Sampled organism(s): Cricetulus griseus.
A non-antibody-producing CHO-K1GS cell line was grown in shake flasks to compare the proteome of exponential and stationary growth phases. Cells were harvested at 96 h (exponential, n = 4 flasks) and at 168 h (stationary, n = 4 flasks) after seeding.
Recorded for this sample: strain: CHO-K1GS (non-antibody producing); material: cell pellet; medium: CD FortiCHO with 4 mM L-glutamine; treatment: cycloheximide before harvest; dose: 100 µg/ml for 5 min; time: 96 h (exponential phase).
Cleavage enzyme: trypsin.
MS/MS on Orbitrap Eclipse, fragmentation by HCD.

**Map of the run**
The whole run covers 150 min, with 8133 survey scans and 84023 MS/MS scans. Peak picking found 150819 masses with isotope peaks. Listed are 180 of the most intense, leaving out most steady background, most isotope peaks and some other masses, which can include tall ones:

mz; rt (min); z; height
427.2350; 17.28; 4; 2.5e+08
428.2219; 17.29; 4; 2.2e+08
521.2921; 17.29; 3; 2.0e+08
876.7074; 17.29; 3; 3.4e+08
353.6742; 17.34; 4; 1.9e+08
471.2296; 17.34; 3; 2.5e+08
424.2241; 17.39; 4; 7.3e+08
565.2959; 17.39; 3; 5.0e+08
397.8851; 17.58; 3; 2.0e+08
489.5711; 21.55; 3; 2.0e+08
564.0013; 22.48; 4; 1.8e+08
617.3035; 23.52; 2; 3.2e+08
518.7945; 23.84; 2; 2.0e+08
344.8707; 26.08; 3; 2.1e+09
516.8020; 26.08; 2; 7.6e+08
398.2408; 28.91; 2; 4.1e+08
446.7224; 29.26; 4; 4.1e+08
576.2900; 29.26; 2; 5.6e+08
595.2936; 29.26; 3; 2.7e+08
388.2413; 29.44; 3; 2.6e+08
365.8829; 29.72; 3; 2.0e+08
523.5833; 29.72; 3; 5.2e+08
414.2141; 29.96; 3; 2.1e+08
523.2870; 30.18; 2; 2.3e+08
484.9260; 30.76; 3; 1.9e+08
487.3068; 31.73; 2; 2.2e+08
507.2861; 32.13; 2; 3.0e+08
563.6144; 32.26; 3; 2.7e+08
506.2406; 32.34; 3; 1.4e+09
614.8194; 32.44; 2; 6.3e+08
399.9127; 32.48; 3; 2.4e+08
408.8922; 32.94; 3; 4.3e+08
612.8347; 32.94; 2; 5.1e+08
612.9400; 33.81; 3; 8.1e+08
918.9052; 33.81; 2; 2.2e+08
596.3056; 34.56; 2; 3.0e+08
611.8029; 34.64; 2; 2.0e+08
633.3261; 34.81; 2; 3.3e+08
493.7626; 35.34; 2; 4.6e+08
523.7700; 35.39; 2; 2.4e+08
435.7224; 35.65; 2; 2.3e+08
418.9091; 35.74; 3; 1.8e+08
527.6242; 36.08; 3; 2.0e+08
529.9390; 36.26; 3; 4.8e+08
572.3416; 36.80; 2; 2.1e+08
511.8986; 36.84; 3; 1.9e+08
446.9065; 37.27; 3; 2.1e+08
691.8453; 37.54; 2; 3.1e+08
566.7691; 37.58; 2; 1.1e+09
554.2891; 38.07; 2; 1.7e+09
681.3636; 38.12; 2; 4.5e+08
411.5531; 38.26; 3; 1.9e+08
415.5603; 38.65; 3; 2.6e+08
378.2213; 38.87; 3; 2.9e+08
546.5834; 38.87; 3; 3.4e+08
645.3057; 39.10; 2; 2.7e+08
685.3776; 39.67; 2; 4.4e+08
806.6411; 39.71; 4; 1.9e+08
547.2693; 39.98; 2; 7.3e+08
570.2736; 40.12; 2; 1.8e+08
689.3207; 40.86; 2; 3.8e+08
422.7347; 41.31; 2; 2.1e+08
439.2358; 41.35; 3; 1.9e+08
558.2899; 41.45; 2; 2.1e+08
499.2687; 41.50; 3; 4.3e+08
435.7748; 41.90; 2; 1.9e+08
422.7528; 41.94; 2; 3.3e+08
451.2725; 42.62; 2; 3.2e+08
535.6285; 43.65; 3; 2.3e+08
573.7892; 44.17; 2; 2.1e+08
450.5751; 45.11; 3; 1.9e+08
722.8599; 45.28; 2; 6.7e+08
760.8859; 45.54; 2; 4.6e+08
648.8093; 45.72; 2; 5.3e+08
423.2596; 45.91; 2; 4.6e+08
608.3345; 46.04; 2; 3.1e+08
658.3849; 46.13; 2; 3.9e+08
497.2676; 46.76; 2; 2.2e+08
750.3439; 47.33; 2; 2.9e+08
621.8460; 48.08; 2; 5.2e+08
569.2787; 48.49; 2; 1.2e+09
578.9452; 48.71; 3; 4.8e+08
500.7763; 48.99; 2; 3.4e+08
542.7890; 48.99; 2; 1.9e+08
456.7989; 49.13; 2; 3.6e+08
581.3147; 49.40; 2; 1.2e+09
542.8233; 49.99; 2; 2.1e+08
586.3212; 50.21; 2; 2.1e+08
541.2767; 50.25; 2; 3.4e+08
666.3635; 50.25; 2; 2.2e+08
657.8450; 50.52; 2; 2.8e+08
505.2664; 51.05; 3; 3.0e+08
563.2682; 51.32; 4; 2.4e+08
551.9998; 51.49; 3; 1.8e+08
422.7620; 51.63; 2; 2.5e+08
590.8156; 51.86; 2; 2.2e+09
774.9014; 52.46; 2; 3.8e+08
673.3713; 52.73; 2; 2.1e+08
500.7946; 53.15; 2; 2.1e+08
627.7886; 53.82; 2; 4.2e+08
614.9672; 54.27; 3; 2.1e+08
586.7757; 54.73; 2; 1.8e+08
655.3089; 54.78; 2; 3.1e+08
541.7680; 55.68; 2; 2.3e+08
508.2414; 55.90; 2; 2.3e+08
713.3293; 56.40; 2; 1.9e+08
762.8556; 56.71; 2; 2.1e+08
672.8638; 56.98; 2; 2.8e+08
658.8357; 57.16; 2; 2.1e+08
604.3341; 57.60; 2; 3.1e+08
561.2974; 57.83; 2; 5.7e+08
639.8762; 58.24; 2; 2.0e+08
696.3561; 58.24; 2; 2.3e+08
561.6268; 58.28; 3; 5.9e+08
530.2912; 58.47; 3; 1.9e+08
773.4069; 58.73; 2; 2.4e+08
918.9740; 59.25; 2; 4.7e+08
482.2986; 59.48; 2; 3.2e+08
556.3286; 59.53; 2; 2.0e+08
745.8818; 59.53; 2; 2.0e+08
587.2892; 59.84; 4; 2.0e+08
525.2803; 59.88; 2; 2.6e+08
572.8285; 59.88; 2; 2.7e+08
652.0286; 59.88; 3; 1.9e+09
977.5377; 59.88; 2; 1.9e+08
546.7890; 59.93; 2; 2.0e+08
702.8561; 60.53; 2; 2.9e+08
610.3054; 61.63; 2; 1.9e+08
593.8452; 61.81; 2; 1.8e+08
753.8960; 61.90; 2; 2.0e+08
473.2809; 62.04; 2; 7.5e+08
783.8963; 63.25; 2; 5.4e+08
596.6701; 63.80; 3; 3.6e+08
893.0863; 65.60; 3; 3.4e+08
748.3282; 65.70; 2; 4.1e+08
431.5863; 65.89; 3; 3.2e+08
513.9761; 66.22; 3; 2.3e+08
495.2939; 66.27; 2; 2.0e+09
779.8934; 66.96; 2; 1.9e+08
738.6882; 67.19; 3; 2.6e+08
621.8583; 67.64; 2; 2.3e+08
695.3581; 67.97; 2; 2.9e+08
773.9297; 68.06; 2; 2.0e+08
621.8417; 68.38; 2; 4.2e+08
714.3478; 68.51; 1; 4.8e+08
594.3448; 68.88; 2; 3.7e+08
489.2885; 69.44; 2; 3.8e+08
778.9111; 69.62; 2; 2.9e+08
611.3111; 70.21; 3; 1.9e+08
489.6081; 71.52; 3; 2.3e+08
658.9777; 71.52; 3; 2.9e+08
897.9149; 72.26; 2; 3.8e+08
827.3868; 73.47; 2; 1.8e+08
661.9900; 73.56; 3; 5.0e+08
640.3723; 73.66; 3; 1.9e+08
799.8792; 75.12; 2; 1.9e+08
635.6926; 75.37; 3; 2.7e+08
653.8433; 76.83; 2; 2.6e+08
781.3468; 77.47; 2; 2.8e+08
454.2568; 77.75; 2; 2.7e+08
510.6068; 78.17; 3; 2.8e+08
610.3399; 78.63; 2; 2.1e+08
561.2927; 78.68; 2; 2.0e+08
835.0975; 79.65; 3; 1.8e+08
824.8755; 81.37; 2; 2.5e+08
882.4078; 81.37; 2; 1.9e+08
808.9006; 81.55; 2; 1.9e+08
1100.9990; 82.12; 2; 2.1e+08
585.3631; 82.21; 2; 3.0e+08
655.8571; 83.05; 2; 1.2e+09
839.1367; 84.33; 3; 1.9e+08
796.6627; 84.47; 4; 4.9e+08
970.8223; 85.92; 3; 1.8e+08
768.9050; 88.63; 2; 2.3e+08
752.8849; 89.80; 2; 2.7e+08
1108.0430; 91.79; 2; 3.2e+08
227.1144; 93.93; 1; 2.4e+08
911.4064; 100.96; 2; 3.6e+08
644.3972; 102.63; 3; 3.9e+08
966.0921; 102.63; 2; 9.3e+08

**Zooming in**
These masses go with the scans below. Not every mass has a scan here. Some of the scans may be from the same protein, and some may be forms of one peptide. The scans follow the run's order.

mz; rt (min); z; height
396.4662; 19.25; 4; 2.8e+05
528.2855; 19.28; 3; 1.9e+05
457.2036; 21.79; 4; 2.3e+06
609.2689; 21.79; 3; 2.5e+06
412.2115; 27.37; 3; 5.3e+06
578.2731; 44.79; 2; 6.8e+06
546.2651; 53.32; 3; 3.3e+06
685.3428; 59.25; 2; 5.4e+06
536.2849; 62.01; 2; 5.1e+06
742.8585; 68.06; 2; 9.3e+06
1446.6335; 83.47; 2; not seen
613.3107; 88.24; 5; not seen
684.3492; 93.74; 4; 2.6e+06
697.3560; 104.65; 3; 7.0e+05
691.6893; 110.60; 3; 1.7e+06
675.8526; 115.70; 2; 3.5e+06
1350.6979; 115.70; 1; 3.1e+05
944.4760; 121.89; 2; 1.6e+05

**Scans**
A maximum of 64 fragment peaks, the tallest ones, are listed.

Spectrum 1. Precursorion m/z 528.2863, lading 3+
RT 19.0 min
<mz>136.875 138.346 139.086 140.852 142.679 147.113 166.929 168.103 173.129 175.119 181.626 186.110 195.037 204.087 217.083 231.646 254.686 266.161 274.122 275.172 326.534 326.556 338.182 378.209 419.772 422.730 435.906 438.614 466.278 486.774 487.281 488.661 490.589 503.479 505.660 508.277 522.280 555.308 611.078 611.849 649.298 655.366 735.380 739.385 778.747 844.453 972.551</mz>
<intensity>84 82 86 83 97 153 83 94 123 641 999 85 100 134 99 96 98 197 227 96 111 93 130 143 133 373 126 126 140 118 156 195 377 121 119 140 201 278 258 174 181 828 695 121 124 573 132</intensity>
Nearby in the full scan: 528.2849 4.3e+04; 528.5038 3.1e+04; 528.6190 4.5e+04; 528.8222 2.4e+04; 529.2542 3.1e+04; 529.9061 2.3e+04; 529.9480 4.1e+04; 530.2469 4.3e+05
Plausible peptides:
- LC[Carbamidomethyl]SLHKPGGSGLTGAK (high, 99%)
Protein: Exosome complex component RRP43 (Exosc8, A0A061IL24)
Assignments: 655.366 (y14++), 735.380 (y15++), 844.453 (y10+), 490.589 (y15+++), 422.730 (y10++), 555.308 (y12++), 274.122 (b2+), 522.280 (precursor-H2O+++), 266.161 (int(HK)), 611.849 (y13++), 147.113 (y1+), 466.278 (int(SLHK)), 972.551 (y11+), 338.182 (int(SLH)), 739.385 (b6+), 486.774 (y11++), 275.172 (y3+)

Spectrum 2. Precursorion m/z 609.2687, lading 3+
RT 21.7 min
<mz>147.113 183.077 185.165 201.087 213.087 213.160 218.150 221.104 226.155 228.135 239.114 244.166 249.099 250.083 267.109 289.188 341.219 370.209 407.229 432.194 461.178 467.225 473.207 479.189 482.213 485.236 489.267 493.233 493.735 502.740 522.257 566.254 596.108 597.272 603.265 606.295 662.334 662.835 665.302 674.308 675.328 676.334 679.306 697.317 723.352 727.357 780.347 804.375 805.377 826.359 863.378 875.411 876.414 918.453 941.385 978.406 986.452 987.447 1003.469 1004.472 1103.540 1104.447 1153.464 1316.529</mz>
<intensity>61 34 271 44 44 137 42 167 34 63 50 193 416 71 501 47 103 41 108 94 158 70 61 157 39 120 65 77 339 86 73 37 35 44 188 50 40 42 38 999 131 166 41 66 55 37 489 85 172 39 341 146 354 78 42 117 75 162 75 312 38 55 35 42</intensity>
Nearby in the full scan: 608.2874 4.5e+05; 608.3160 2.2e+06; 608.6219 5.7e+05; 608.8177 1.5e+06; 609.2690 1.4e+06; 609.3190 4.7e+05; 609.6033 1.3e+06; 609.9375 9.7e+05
Plausible peptides:
- EHPDPGSKDPEDDYPK (high, 99%)
Protein: Set1/Ash2 histone methyltransferase complex subunit ASH2 (Ash2l, A0A9J7K455)
Assignments: 674.308 (y12++), 267.109 (b2+), 780.347 (y14++), 249.099 (b2-H2O+), 863.378 (y7+), 244.166 (y2+), 603.265 (precursor-H2O+++), 461.178 (b4-H2O+), 479.189 (b4+), 485.236 (int(PGSKD)), 978.406 (y8+), 407.229 (y3+), 432.194 (y7++), 522.257 (y4+), 147.113 (y1+), 473.207 (b9-H2O++), 239.114 (a2+), 597.272 (y10++), 213.087 (int(PD)), 370.209 (int(PGSK)), 482.213 (b9++), 665.302 (y12-H2O++), 566.254 (y15+++), 226.155 (y2-H2O+)
Likely interfering peptide: IVQAEGEAEAAK, charge 2, m/z 608.32; its peaks: 213.160 (b2+), 218.150 (y2+), 289.188 (y3+), 341.219 (b3+), 489.267 (y5+), 675.328 (y7+), 804.375 (y8+), 875.411 (y9+), 1003.469 (y10+)

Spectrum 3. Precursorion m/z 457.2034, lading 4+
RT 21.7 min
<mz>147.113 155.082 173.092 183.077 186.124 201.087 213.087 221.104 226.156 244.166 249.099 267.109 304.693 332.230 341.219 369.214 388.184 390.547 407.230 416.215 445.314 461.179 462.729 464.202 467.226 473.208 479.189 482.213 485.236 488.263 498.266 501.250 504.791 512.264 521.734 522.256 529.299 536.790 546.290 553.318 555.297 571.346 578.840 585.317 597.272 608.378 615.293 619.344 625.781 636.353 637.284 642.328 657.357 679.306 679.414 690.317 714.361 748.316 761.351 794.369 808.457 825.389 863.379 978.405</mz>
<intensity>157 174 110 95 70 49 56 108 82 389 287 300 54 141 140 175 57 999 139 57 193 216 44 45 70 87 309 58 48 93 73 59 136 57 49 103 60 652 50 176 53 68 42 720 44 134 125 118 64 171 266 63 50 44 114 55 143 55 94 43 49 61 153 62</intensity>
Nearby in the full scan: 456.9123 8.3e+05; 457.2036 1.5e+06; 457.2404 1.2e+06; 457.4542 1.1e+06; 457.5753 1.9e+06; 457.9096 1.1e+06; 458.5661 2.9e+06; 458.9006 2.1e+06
Same neutral mass as scan 2, in a different charge state and at about the same time. Recurring here: scan 2's b9++, y1+, y2+, y3+, y4+, y7+, y8+ and y10++.
Plausible peptides:
- EHPDPGSKDPEDDYPK (high, 99%)
Protein: Set1/Ash2 histone methyltransferase complex subunit ASH2 (Ash2l, A0A9J7K455)
Assignments: 244.166 (y2+), 479.189 (b4+), 267.109 (b2+), 249.099 (b2-H2O+), 637.284 (y5+), 461.179 (b4-H2O+), 147.113 (y1+), 863.379 (y7+), 407.230 (y3+), 522.256 (y4+), 473.208 (b9-H2O++), 226.156 (y2-H2O+), 625.781 (y11++), 978.405 (y8+), 482.213 (b9++), 388.184 (int(GSKD)), 748.316 (y6-H2O+), 521.734 (b10-H2O++), 485.236 (int(PGSKD)), 597.272 (y10++)
Likely interfering peptide: MKETAEAYLGKK, charge 3, m/z 456.91; its peaks: 332.230 (y3+), 445.314 (y4+), 608.378 (y5+), 679.414 (y6+), 690.317 (b6+), 761.351 (b7+), 808.457 (y7+)

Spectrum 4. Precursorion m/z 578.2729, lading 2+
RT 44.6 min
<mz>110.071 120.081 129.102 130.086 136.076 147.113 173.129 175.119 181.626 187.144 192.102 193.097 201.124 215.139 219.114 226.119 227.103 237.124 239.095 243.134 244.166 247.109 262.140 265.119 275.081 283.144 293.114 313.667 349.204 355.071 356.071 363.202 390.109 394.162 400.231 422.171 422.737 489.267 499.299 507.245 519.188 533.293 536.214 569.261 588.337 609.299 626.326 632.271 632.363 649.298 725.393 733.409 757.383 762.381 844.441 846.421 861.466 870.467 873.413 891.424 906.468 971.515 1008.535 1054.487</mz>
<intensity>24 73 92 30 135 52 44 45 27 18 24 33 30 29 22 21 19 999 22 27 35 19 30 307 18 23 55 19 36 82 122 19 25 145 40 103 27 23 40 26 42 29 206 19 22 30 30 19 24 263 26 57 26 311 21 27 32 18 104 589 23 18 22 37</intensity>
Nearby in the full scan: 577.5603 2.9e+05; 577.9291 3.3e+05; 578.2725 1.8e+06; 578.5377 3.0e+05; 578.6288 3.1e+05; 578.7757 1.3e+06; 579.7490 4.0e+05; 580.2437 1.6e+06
Plausible peptides:
- TYELLNC[Carbamidomethyl]DK (high, 99%)
Protein: 18S rRNA (pseudouridine(1248)-N1)-methyltransferase (Emg1, G3GUQ7)
Assignments: 237.124 (a2+), 891.424 (y7+), 762.381 (y6+), 265.119 (b2+), 649.298 (y5+), 536.214 (y4+), 394.162 (b3+), 136.076 (Imm-Y), 873.413 (y7-H2O+), 422.171 (y3+), 129.102 (y1-H2O+), 293.114 (int(YE)), 147.113 (y1+), 519.188 (y4-NH3+), 1054.487 (y8+), 130.086 (y1-NH3+), 262.140 (y2+), 215.139 (int(EL-CO)), 243.134 (int(EL)), 507.245 (b4+), 390.109 (int(NC[Carbamidomethyl]D)), 569.261 (precursor-H2O++), 632.271 (y5-NH3+), 247.109 (b2-H2O+), 275.081 (int(NC[Carbamidomethyl]))

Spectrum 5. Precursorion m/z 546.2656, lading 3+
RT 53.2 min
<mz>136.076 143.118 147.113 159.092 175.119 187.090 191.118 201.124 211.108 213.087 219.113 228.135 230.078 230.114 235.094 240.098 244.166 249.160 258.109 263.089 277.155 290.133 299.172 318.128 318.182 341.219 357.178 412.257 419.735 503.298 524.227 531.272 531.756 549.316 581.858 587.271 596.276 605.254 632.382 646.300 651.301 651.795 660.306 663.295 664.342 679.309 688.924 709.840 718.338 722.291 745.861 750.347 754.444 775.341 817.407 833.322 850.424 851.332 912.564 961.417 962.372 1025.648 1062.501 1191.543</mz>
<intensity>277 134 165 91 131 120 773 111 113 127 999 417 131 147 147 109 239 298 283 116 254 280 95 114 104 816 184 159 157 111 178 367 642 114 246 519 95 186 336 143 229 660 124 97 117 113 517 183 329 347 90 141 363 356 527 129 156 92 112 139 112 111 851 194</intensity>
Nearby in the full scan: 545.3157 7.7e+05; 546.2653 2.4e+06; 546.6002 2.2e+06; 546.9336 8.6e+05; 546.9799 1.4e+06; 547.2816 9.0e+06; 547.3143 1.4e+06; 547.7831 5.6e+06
Plausible peptides:
- FAVQEPDWDHAPPK (high, 99%)
Protein: 18S rRNA (pseudouridine(1248)-N1)-methyltransferase (Emg1, G3GUQ7)
Assignments: 219.113 (b2+), 1062.501 (y9+), 341.219 (y3+), 191.118 (a2+), 651.795 (y11-NH3++), 531.756 (y9++), 587.271 (y10-H2O++), 228.135 (int(VQ)), 722.291 (int(PDWDHA)), 258.109 (int(QE)), 244.166 (y2+), 651.301 (y11-H2O++), 1191.543 (y10+), 357.178 (int(VQE)), 709.840 (y12++), 147.113 (y1+), 412.257 (y4+), 850.424 (y7+), 230.114 (int(QE-CO)), 213.087 (int(PD)), 660.306 (y11++), 664.342 (y6+), 549.316 (y5+), 240.098 (int(QE-H2O)), 318.182 (b3+), 299.172 (int(AVQ)), 596.276 (y10++), 159.092 (Imm-W)

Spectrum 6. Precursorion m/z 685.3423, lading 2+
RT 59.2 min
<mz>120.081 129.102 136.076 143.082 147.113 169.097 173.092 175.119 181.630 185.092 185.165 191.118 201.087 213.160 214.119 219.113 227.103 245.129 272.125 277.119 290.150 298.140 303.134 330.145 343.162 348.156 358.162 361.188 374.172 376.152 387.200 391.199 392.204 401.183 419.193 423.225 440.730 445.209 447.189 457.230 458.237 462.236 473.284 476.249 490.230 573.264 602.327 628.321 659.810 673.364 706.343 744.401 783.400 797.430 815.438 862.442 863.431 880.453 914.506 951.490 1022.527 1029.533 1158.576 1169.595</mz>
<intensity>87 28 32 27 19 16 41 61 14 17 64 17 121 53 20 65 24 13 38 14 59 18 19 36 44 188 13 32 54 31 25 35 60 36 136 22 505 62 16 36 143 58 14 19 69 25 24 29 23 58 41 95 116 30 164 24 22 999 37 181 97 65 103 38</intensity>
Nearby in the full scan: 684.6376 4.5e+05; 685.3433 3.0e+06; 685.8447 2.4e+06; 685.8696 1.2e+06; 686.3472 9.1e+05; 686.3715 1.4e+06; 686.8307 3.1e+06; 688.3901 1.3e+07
Plausible peptides:
- AEFAAPPLDAPDR (high, 99%)
Protein: Exosome complex component RRP43 (Exosc8, A0A061IL24)
Assignments: 880.453 (y8+), 440.730 (y8++), 348.156 (b3+), 951.490 (y9+), 458.237 (y4+), 419.193 (b4+), 201.087 (b2+), 783.400 (y7+), 1022.527 (y10+), 120.081 (Imm-F), 490.230 (b5+), 219.113 (int(FA)), 175.119 (y1+), 392.204 (y7++), 290.150 (int(FAA)), 462.236 (a5+), 173.092 (a2+), 1169.595 (y11+), 401.183 (b4-H2O+), 330.145 (b3-H2O+), 391.199 (a4+), 143.082 (int(AA)), 387.200 (y3+), 573.264 (y5+), 862.442 (y8-H2O+), 863.431 (y8-NH3+), 423.225 (int(PPLD)), 476.249 (y9++), 191.118 (int(FA-CO)), 169.097 (int(AP)), 277.119 (int(EF))

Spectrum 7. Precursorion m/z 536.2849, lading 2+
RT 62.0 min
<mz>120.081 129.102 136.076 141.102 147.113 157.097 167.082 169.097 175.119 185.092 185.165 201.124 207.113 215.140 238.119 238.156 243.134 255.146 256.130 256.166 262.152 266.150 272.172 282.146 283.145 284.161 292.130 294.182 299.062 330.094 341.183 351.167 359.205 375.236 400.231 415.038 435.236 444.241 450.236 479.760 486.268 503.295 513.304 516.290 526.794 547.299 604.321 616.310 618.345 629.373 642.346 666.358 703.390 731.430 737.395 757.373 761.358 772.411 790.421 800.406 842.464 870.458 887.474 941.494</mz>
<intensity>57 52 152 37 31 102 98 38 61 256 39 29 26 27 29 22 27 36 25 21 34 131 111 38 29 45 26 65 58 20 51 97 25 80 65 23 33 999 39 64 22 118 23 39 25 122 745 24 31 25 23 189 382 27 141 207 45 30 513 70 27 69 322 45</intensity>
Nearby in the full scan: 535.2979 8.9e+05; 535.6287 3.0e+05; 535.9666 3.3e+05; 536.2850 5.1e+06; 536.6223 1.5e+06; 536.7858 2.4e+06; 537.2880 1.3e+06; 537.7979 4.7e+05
Plausible peptides:
- [Acetyl]-AAPSVGFQPR (high, 99%)
Protein: 18S rRNA (pseudouridine(1248)-N1)-methyltransferase (Emg1, G3GUQ7)
Assignments: 444.241 (y8++), 604.321 (y5+), 790.421 (y7+), 703.390 (y6+), 887.474 (y8+), 185.092 (b2+), 266.150 (int(PSV-H2O)), 547.299 (y4+), 272.172 (y2+), 157.097 (a2+), 167.082 (b2-H2O+), 351.167 (b4-H2O+), 400.231 (y3+), 479.760 (y9++), 175.119 (y1+), 120.081 (Imm-F), 341.183 (int(PSVG)), 941.494 (y9-NH3+), 284.161 (int(PSV)), 450.236 (b5-H2O+), 169.097 (int(AP)), 282.146 (b3+), 141.102 (int(AP-CO)), 255.146 (y2-NH3+), 435.236 (y8-H2O++), 772.411 (y7-H2O+), 238.119 (int(APS-H2O)), 256.130 (int(APS)), 616.310 (int(PSVGFQ))
Likely interfering peptide: KLEAAEDIAYQLSR, charge 3, m/z 536.29; its peaks: 262.152 (y2+), 375.236 (y3+), 503.295 (y4+), 513.304 (b5+), 642.346 (b6+), 666.358 (y5+), 737.395 (y6+), 757.373 (b7+), 870.458 (b8+)

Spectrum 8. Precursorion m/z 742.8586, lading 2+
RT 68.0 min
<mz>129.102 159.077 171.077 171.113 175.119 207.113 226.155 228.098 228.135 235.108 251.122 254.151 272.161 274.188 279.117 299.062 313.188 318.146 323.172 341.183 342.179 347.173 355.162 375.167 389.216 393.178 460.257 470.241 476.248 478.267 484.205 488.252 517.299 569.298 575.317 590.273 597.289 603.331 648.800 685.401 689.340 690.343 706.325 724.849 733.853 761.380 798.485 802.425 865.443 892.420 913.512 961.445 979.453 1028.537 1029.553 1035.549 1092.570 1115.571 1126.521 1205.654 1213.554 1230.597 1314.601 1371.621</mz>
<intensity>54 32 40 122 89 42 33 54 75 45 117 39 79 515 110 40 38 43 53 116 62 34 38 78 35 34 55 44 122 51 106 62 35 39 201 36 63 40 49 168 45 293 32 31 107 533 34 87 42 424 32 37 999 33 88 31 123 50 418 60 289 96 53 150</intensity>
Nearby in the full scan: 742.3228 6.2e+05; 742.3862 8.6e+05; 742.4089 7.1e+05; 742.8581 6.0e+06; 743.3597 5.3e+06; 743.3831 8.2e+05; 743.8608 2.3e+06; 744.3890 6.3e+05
Plausible peptides:
- IGTSFSMADVSDVR (high, 99%)
Protein: 18S rRNA (pseudouridine(1248)-N1)-methyltransferase (Emg1, G3GUQ7)
Assignments: 979.453 (y9+), 761.380 (y7+), 274.188 (y2+), 892.420 (y8+), 1126.521 (y10+), 690.343 (y6+), 1213.554 (y11+), 575.317 (y5+), 1371.621 (y13+), 476.248 (y4+), 171.113 (b2+), 341.183 (b4-H2O+), 733.853 (precursor-H2O++), 175.119 (y1+), 272.161 (b3+), 488.252 (b5-H2O+), 1314.601 (y12+), 648.800 (y12-H2O++), 235.108 (int(SF)), 207.113 (int(SF-CO)), 254.151 (b3-H2O+), 961.445 (y9-H2O+), 389.216 (y3+), 393.178 (int(GTSF)), 706.325 (b7-H2O+), 159.077 (int(GT))
Likely interfering peptide: INNINILVC[Carbamidomethyl]TPGR, charge 2, m/z 742.41; its peaks: 228.135 (b2+), 342.179 (b3+), 590.273 (y5+), 689.340 (y6+), 802.425 (y7+), 1029.553 (y9+)

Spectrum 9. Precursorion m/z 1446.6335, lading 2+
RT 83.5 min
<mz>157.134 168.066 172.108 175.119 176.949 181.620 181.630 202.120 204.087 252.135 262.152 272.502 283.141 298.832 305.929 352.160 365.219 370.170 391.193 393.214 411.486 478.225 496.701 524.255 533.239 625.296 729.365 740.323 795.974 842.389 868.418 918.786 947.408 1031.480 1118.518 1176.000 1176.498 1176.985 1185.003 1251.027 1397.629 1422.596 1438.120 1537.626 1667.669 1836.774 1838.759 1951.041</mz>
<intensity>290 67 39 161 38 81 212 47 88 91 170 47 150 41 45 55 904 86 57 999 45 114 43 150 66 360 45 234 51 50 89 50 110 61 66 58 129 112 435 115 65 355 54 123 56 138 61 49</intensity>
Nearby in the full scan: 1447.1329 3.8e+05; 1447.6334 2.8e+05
Plausible peptides:
- [Gln->pyro-Glu]-QPAIMPGQSYGLEDGSC[Carbamidomethyl]SYKDFSESR (high, 99%)
Protein: Heterogeneous nuclear ribonucleoprotein L isoform X2 (Hnrnpl, A0A9J7JXV1)
Assignments: 393.214 (b4+), 365.219 (a4+), 1185.003 (y21++), 625.296 (y5+), 1422.596 (y12+), 740.323 (y6+), 262.152 (y2+), 175.119 (y1+), 524.255 (b5+), 283.141 (int(PGQ)), 1836.774 (y16+), 1176.498 (y21-NH3++), 1537.626 (y13+), 478.225 (y4+), 252.135 (a3+), 868.418 (y7+), 370.170 (int(PGQS)), 533.239 (int(PGQSY)), 1118.518 (y9+), 1031.480 (y8+), 1176.000 (y21-H2O++), 391.193 (y3+), 1438.120 (precursor-NH3++)

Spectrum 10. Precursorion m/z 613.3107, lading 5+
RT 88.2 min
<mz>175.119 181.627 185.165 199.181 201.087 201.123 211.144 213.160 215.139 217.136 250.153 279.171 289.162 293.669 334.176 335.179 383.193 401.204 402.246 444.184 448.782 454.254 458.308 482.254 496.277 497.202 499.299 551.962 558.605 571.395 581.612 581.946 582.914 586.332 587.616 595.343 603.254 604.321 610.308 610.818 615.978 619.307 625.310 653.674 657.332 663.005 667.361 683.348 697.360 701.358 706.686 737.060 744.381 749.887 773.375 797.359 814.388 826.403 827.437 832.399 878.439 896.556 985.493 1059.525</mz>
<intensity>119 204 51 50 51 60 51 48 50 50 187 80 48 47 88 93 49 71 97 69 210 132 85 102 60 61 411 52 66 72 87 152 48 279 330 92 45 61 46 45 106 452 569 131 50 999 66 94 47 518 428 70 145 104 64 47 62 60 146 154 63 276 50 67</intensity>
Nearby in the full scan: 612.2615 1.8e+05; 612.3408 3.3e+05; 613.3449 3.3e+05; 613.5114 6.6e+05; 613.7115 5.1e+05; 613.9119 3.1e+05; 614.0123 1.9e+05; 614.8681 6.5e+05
Plausible peptides:
- N[Deamidated]GRDPGEVRPDITHQSLLMLMDSPLNR (high, 98%)
Protein: 18S rRNA (pseudouridine(1248)-N1)-methyltransferase (Emg1, G3GUQ7)
Assignments: 663.005 (b18+++), 625.310 (b17+++), 701.358 (y6+), 706.686 (b19+++), 499.299 (y4+), 587.616 (b16+++), 586.332 (y5+), 250.153 (y4++), 832.399 (y7+), 744.381 (b20+++), 175.119 (y1+), 402.246 (y3+), 683.348 (y6-H2O+), 444.184 (b4+), 1059.525 (b19++), 558.605 (b15+++), 773.375 (b14++), 814.388 (y7-H2O+), 826.403 (b22+++), 201.123 (int(SL)), 211.144 (int(PL)), 215.139 (int(IT)), 985.493 (b18-NH3++), 383.193 (int(PGEV)), 289.162 (y2+), 293.669 (y5++)

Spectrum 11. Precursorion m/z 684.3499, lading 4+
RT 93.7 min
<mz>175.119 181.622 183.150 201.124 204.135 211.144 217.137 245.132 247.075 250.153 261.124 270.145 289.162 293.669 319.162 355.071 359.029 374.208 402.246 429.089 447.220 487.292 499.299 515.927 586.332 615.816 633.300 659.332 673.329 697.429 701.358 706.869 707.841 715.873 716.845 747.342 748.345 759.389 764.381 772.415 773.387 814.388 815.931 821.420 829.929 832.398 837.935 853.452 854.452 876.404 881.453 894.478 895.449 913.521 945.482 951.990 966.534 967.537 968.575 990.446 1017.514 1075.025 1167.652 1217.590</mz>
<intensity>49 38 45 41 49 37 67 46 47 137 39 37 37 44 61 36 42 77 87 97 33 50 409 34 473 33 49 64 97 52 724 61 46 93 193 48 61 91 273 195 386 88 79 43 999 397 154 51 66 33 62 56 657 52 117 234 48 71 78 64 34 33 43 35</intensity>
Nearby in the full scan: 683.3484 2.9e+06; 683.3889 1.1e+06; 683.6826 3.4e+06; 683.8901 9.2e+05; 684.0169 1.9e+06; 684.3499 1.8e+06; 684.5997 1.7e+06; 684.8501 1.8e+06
Relative to scan 10, this peptide measures about 328.15 Da lighter. Shared peaks include scan 10's y2+, y3+, y4+, y4++, y5+, y5++, y6+ and y7+. Moved by the same mass, divided by the ion's charge: scan 10's b17+++ to 515.927 (b14+++ here), b19++ to 895.449 (b16++ here).
Plausible peptides:
- DPGEVRPDITHQSLLMLMDSPLNR (high, 99%)
Protein: 18S rRNA (pseudouridine(1248)-N1)-methyltransferase (Emg1, G3GUQ7)
Assignments: 829.929 (b15++), 701.358 (y6+), 895.449 (b16++), 586.332 (y5+), 499.299 (y4+), 832.398 (y7+), 773.387 (b14++), 764.381 (b14-H2O++), 951.990 (b17++), 716.845 (b13++), 250.153 (y4++), 945.482 (y8+), 673.329 (b12++), 759.389 (y13++), 814.388 (y7-H2O+), 402.246 (y3+), 217.137 (int(LM-CO)), 175.119 (y1+), 247.075 (int(MD)), 707.841 (b13-H2O++), 245.132 (int(LM)), 293.669 (y5++), 821.420 (b15-NH3++), 201.124 (int(SL)), 289.162 (y2+), 1217.590 (b11+), 1017.514 (b18++), 515.927 (b14+++), 1075.025 (b19++)
Likely interfering peptide: IPYLPITNFNQNWQDGK, charge 3, m/z 683.35; its peaks: 204.135 (y2+), 211.144 (b2+), 319.162 (y3+), 374.208 (b3+), 447.220 (y4+), 487.292 (b4+), 633.300 (y5+), 697.429 (b6+), 747.342 (y6+)

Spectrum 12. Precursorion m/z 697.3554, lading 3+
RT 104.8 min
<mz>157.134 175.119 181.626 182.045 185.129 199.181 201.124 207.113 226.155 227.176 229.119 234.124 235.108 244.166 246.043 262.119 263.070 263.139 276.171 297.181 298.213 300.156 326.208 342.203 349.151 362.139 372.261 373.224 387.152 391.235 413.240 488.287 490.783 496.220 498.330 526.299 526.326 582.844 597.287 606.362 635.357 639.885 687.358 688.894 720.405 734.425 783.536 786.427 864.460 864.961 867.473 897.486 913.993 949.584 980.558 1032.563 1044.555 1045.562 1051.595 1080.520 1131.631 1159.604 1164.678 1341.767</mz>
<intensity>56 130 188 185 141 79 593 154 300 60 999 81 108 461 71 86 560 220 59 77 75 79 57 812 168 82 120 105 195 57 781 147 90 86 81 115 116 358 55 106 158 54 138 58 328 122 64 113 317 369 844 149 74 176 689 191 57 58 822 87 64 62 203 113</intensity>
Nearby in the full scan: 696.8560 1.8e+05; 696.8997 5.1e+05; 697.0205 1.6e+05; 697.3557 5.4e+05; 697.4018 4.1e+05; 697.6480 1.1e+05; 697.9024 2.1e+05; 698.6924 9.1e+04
Plausible peptides:
- DM[Oxidation]VPSSDPIVFVVGAFAHGK picked at isotope +1 (fairly high, 90%)
Protein: 18S rRNA (pseudouridine(1248)-N1)-methyltransferase (Emg1, G3GUQ7)
Assignments: 263.070 (b2+), 864.961 (y17++ iso1), 864.460 (y17++), 1032.563 (y10+), 687.358 (y7+), 1341.767 (y13+), 786.427 (y8+), 362.139 (b3+), 913.993 (y18++), 1131.631 (y11+)

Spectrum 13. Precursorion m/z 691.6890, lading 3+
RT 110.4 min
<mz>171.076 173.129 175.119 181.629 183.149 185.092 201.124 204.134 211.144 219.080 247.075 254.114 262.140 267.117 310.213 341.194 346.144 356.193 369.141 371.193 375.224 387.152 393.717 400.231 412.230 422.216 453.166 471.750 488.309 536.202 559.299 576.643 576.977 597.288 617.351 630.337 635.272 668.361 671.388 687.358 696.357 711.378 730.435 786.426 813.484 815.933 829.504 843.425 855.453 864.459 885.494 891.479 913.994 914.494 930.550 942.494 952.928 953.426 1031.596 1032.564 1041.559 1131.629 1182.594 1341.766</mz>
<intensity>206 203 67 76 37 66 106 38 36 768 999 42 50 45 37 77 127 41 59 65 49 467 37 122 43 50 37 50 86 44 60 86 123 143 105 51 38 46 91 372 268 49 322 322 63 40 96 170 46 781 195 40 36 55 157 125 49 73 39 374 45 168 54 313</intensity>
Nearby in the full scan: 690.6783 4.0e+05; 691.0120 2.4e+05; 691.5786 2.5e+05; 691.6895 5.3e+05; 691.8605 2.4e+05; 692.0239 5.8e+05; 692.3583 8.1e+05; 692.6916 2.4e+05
Plausible peptides:
- DMVPSSDPIVFVVGAFAHGK (high, 99%)
Protein: 18S rRNA (pseudouridine(1248)-N1)-methyltransferase (Emg1, G3GUQ7)
Assignments: 247.075 (b2+), 864.459 (y17++), 219.080 (a2+), 387.152 (int(PSSD)), 1032.564 (y10+), 687.358 (y7+), 786.426 (y8+), 1341.766 (y13+), 885.494 (y9+), 1131.629 (y11+), 597.288 (int(PSSDPI)), 346.144 (b3+), 576.977 (y17+++ iso1), 671.388 (y13++), 576.643 (y17+++), 341.194 (y3+), 185.092 (int(PS)), 371.193 (int(VPSS)), 559.299 (y5+), 914.494 (y18++ iso1), 630.337 (y6+), 855.453 (y17-H2O++), 412.230 (y4+), 815.933 (y16++), 204.134 (y2+), 393.717 (y8++), 183.149 (int(PI-CO)), 310.213 (int(PIV)), 211.144 (int(PI)), 913.994 (y18++)

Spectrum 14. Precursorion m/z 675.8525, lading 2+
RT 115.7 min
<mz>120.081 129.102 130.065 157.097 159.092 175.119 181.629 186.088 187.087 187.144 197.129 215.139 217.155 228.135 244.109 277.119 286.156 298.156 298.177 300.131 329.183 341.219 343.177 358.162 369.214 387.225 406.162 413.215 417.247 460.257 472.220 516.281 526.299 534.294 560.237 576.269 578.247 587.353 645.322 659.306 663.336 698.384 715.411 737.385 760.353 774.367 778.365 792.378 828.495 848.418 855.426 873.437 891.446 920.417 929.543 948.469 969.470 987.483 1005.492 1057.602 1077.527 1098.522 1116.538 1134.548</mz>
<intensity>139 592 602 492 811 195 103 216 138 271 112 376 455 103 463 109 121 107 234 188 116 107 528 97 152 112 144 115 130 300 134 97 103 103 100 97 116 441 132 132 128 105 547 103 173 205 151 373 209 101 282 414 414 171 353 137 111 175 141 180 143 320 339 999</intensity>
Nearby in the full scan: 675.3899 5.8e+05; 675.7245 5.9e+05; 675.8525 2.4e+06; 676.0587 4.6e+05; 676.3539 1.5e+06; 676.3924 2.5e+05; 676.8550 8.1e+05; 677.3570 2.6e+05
Plausible peptides:
- LTTAFEEVWGVV (high, 99%)
Protein: 18S rRNA (pseudouridine(1248)-N1)-methyltransferase (Emg1, G3GUQ7)
Assignments: 1134.548 (b10+), 159.092 (Imm-W), 129.102 (int(GV-CO)), 343.177 (int(VWG)), 157.097 (int(GV)), 244.109 (int(WG)), 217.155 (y2+), 873.437 (b8-H2O+), 891.446 (b8+), 215.139 (b2+), 792.378 (b7+), 1116.538 (b10-H2O+), 460.257 (y4+), 187.144 (a2+), 298.177 (b3-H2O+), 774.367 (b7-H2O+), 369.214 (b4-H2O+), 406.162 (int(FEE)), 1077.527 (b9+), 120.081 (Imm-F), 472.220 (int(EVWG)), 645.322 (b6-H2O+), 663.336 (b6+), 286.156 (int(VW)), 387.225 (b4+), 197.129 (b2-H2O+), 277.119 (int(FE)), 534.294 (b5+), 358.162 (int(EEV)), 516.281 (b5-H2O+)
Likely interfering peptide: GQNLLLTNLQTIQGILER, charge 3, m/z 675.39; its peaks: 175.119 (y1+), 186.088 (b2+), 300.131 (b3+), 413.215 (b4+), 417.247 (y3+), 526.299 (b5+), 587.353 (y5+), 715.411 (y6+), 828.495 (y7+), 929.543 (y8+), 1057.602 (y9+)

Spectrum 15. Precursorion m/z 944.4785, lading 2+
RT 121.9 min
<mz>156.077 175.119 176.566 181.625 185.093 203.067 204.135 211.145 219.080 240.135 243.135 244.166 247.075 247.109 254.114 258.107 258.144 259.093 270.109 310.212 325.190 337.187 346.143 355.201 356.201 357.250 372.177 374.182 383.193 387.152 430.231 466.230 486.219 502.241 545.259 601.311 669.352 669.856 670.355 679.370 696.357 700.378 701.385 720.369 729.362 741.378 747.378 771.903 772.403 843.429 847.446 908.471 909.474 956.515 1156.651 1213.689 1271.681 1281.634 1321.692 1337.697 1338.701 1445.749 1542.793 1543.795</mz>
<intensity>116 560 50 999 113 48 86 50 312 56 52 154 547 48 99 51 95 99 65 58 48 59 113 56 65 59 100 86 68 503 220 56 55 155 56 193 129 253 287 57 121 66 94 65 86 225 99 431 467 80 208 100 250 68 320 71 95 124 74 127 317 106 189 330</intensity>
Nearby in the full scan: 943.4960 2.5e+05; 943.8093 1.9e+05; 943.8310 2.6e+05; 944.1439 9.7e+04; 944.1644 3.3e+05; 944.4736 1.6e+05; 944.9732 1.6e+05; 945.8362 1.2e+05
Against scan 13, the neutral mass is about 185.10 Da lighter. Shared peaks include scan 13's b2+ and b3+. Shifted by that mass, divided by the ion's charge: scan 13's y8+ to 601.311 (y6+ here), y9+ to 700.378 (y7+ here), y10+ to 847.446 (y8+ here), y13+ to 1156.651 (y11+ here), y17++ to 771.903 (y15++ here).
Plausible peptides:
- DMVPSSDPIVFVVGAFAH (fairly high, 90%)
Protein: 18S rRNA (pseudouridine(1248)-N1)-methyltransferase (Emg1, G3GUQ7)
Assignments: 247.075 (b2+), 387.152 (int(PSSD)), 772.403 (y15++ iso1), 771.903 (y15++), 1543.795 (y15+ iso1), 1156.651 (y11+), 219.080 (a2+), 847.446 (y8+), 601.311 (y6+), 1542.793 (y15+), 502.241 (y5+), 156.077 (y1+), 346.143 (b3+), 1445.749 (y14+), 1271.681 (y12+), 374.182 (y3+), 700.378 (y7+), 310.212 (int(PIV))

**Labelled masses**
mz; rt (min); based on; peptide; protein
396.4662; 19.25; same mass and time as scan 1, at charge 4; LC[Carbamidomethyl]SLHKPGGSGLTGAK; Exosc8
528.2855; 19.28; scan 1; LC[Carbamidomethyl]SLHKPGGSGLTGAK; Exosc8
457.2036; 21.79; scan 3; EHPDPGSKDPEDDYPK; Ash2l
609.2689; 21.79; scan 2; EHPDPGSKDPEDDYPK; Ash2l
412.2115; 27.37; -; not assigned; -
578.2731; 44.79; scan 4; TYELLNC[Carbamidomethyl]DK; Emg1
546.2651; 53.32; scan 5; FAVQEPDWDHAPPK; Emg1
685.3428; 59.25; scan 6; AEFAAPPLDAPDR; Exosc8
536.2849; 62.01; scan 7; [Acetyl]-AAPSVGFQPR; Emg1
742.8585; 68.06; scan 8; IGTSFSMADVSDVR; Emg1
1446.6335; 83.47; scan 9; [Gln->pyro-Glu]-QPAIMPGQSYGLEDGSC[Carbamidomethyl]SYKDFSESR; Hnrnpl
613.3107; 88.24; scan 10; N[Deamidated]GRDPGEVRPDITHQSLLMLMDSPLNR; Emg1
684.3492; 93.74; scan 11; DPGEVRPDITHQSLLMLMDSPLNR; Emg1
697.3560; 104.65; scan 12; DM[Oxidation]VPSSDPIVFVVGAFAHGK picked at isotope +1; Emg1
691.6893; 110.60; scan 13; DMVPSSDPIVFVVGAFAHGK; Emg1
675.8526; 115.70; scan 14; LTTAFEEVWGVV; Emg1
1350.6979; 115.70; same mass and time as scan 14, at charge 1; LTTAFEEVWGVV; Emg1
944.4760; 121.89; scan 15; DMVPSSDPIVFVVGAFAH; Emg1

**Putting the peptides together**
- Scans 1 and 6: 2 peptides of Exosome complex component RRP43 (Exosc8, A0A061IL24). These scans cover residues 64-76 and 232-247 of its 276 residues.
- Scans 4, 5, 7, 8, 10, 11, 12, 13, 14 and 15: 9 peptides of 18S rRNA (pseudouridine(1248)-N1)-methyltransferase (Emg1, G3GUQ7). These scans cover residues 2-11, 15-28, 60-68, 76-102, 174-207 and 233-244 of its 244 residues.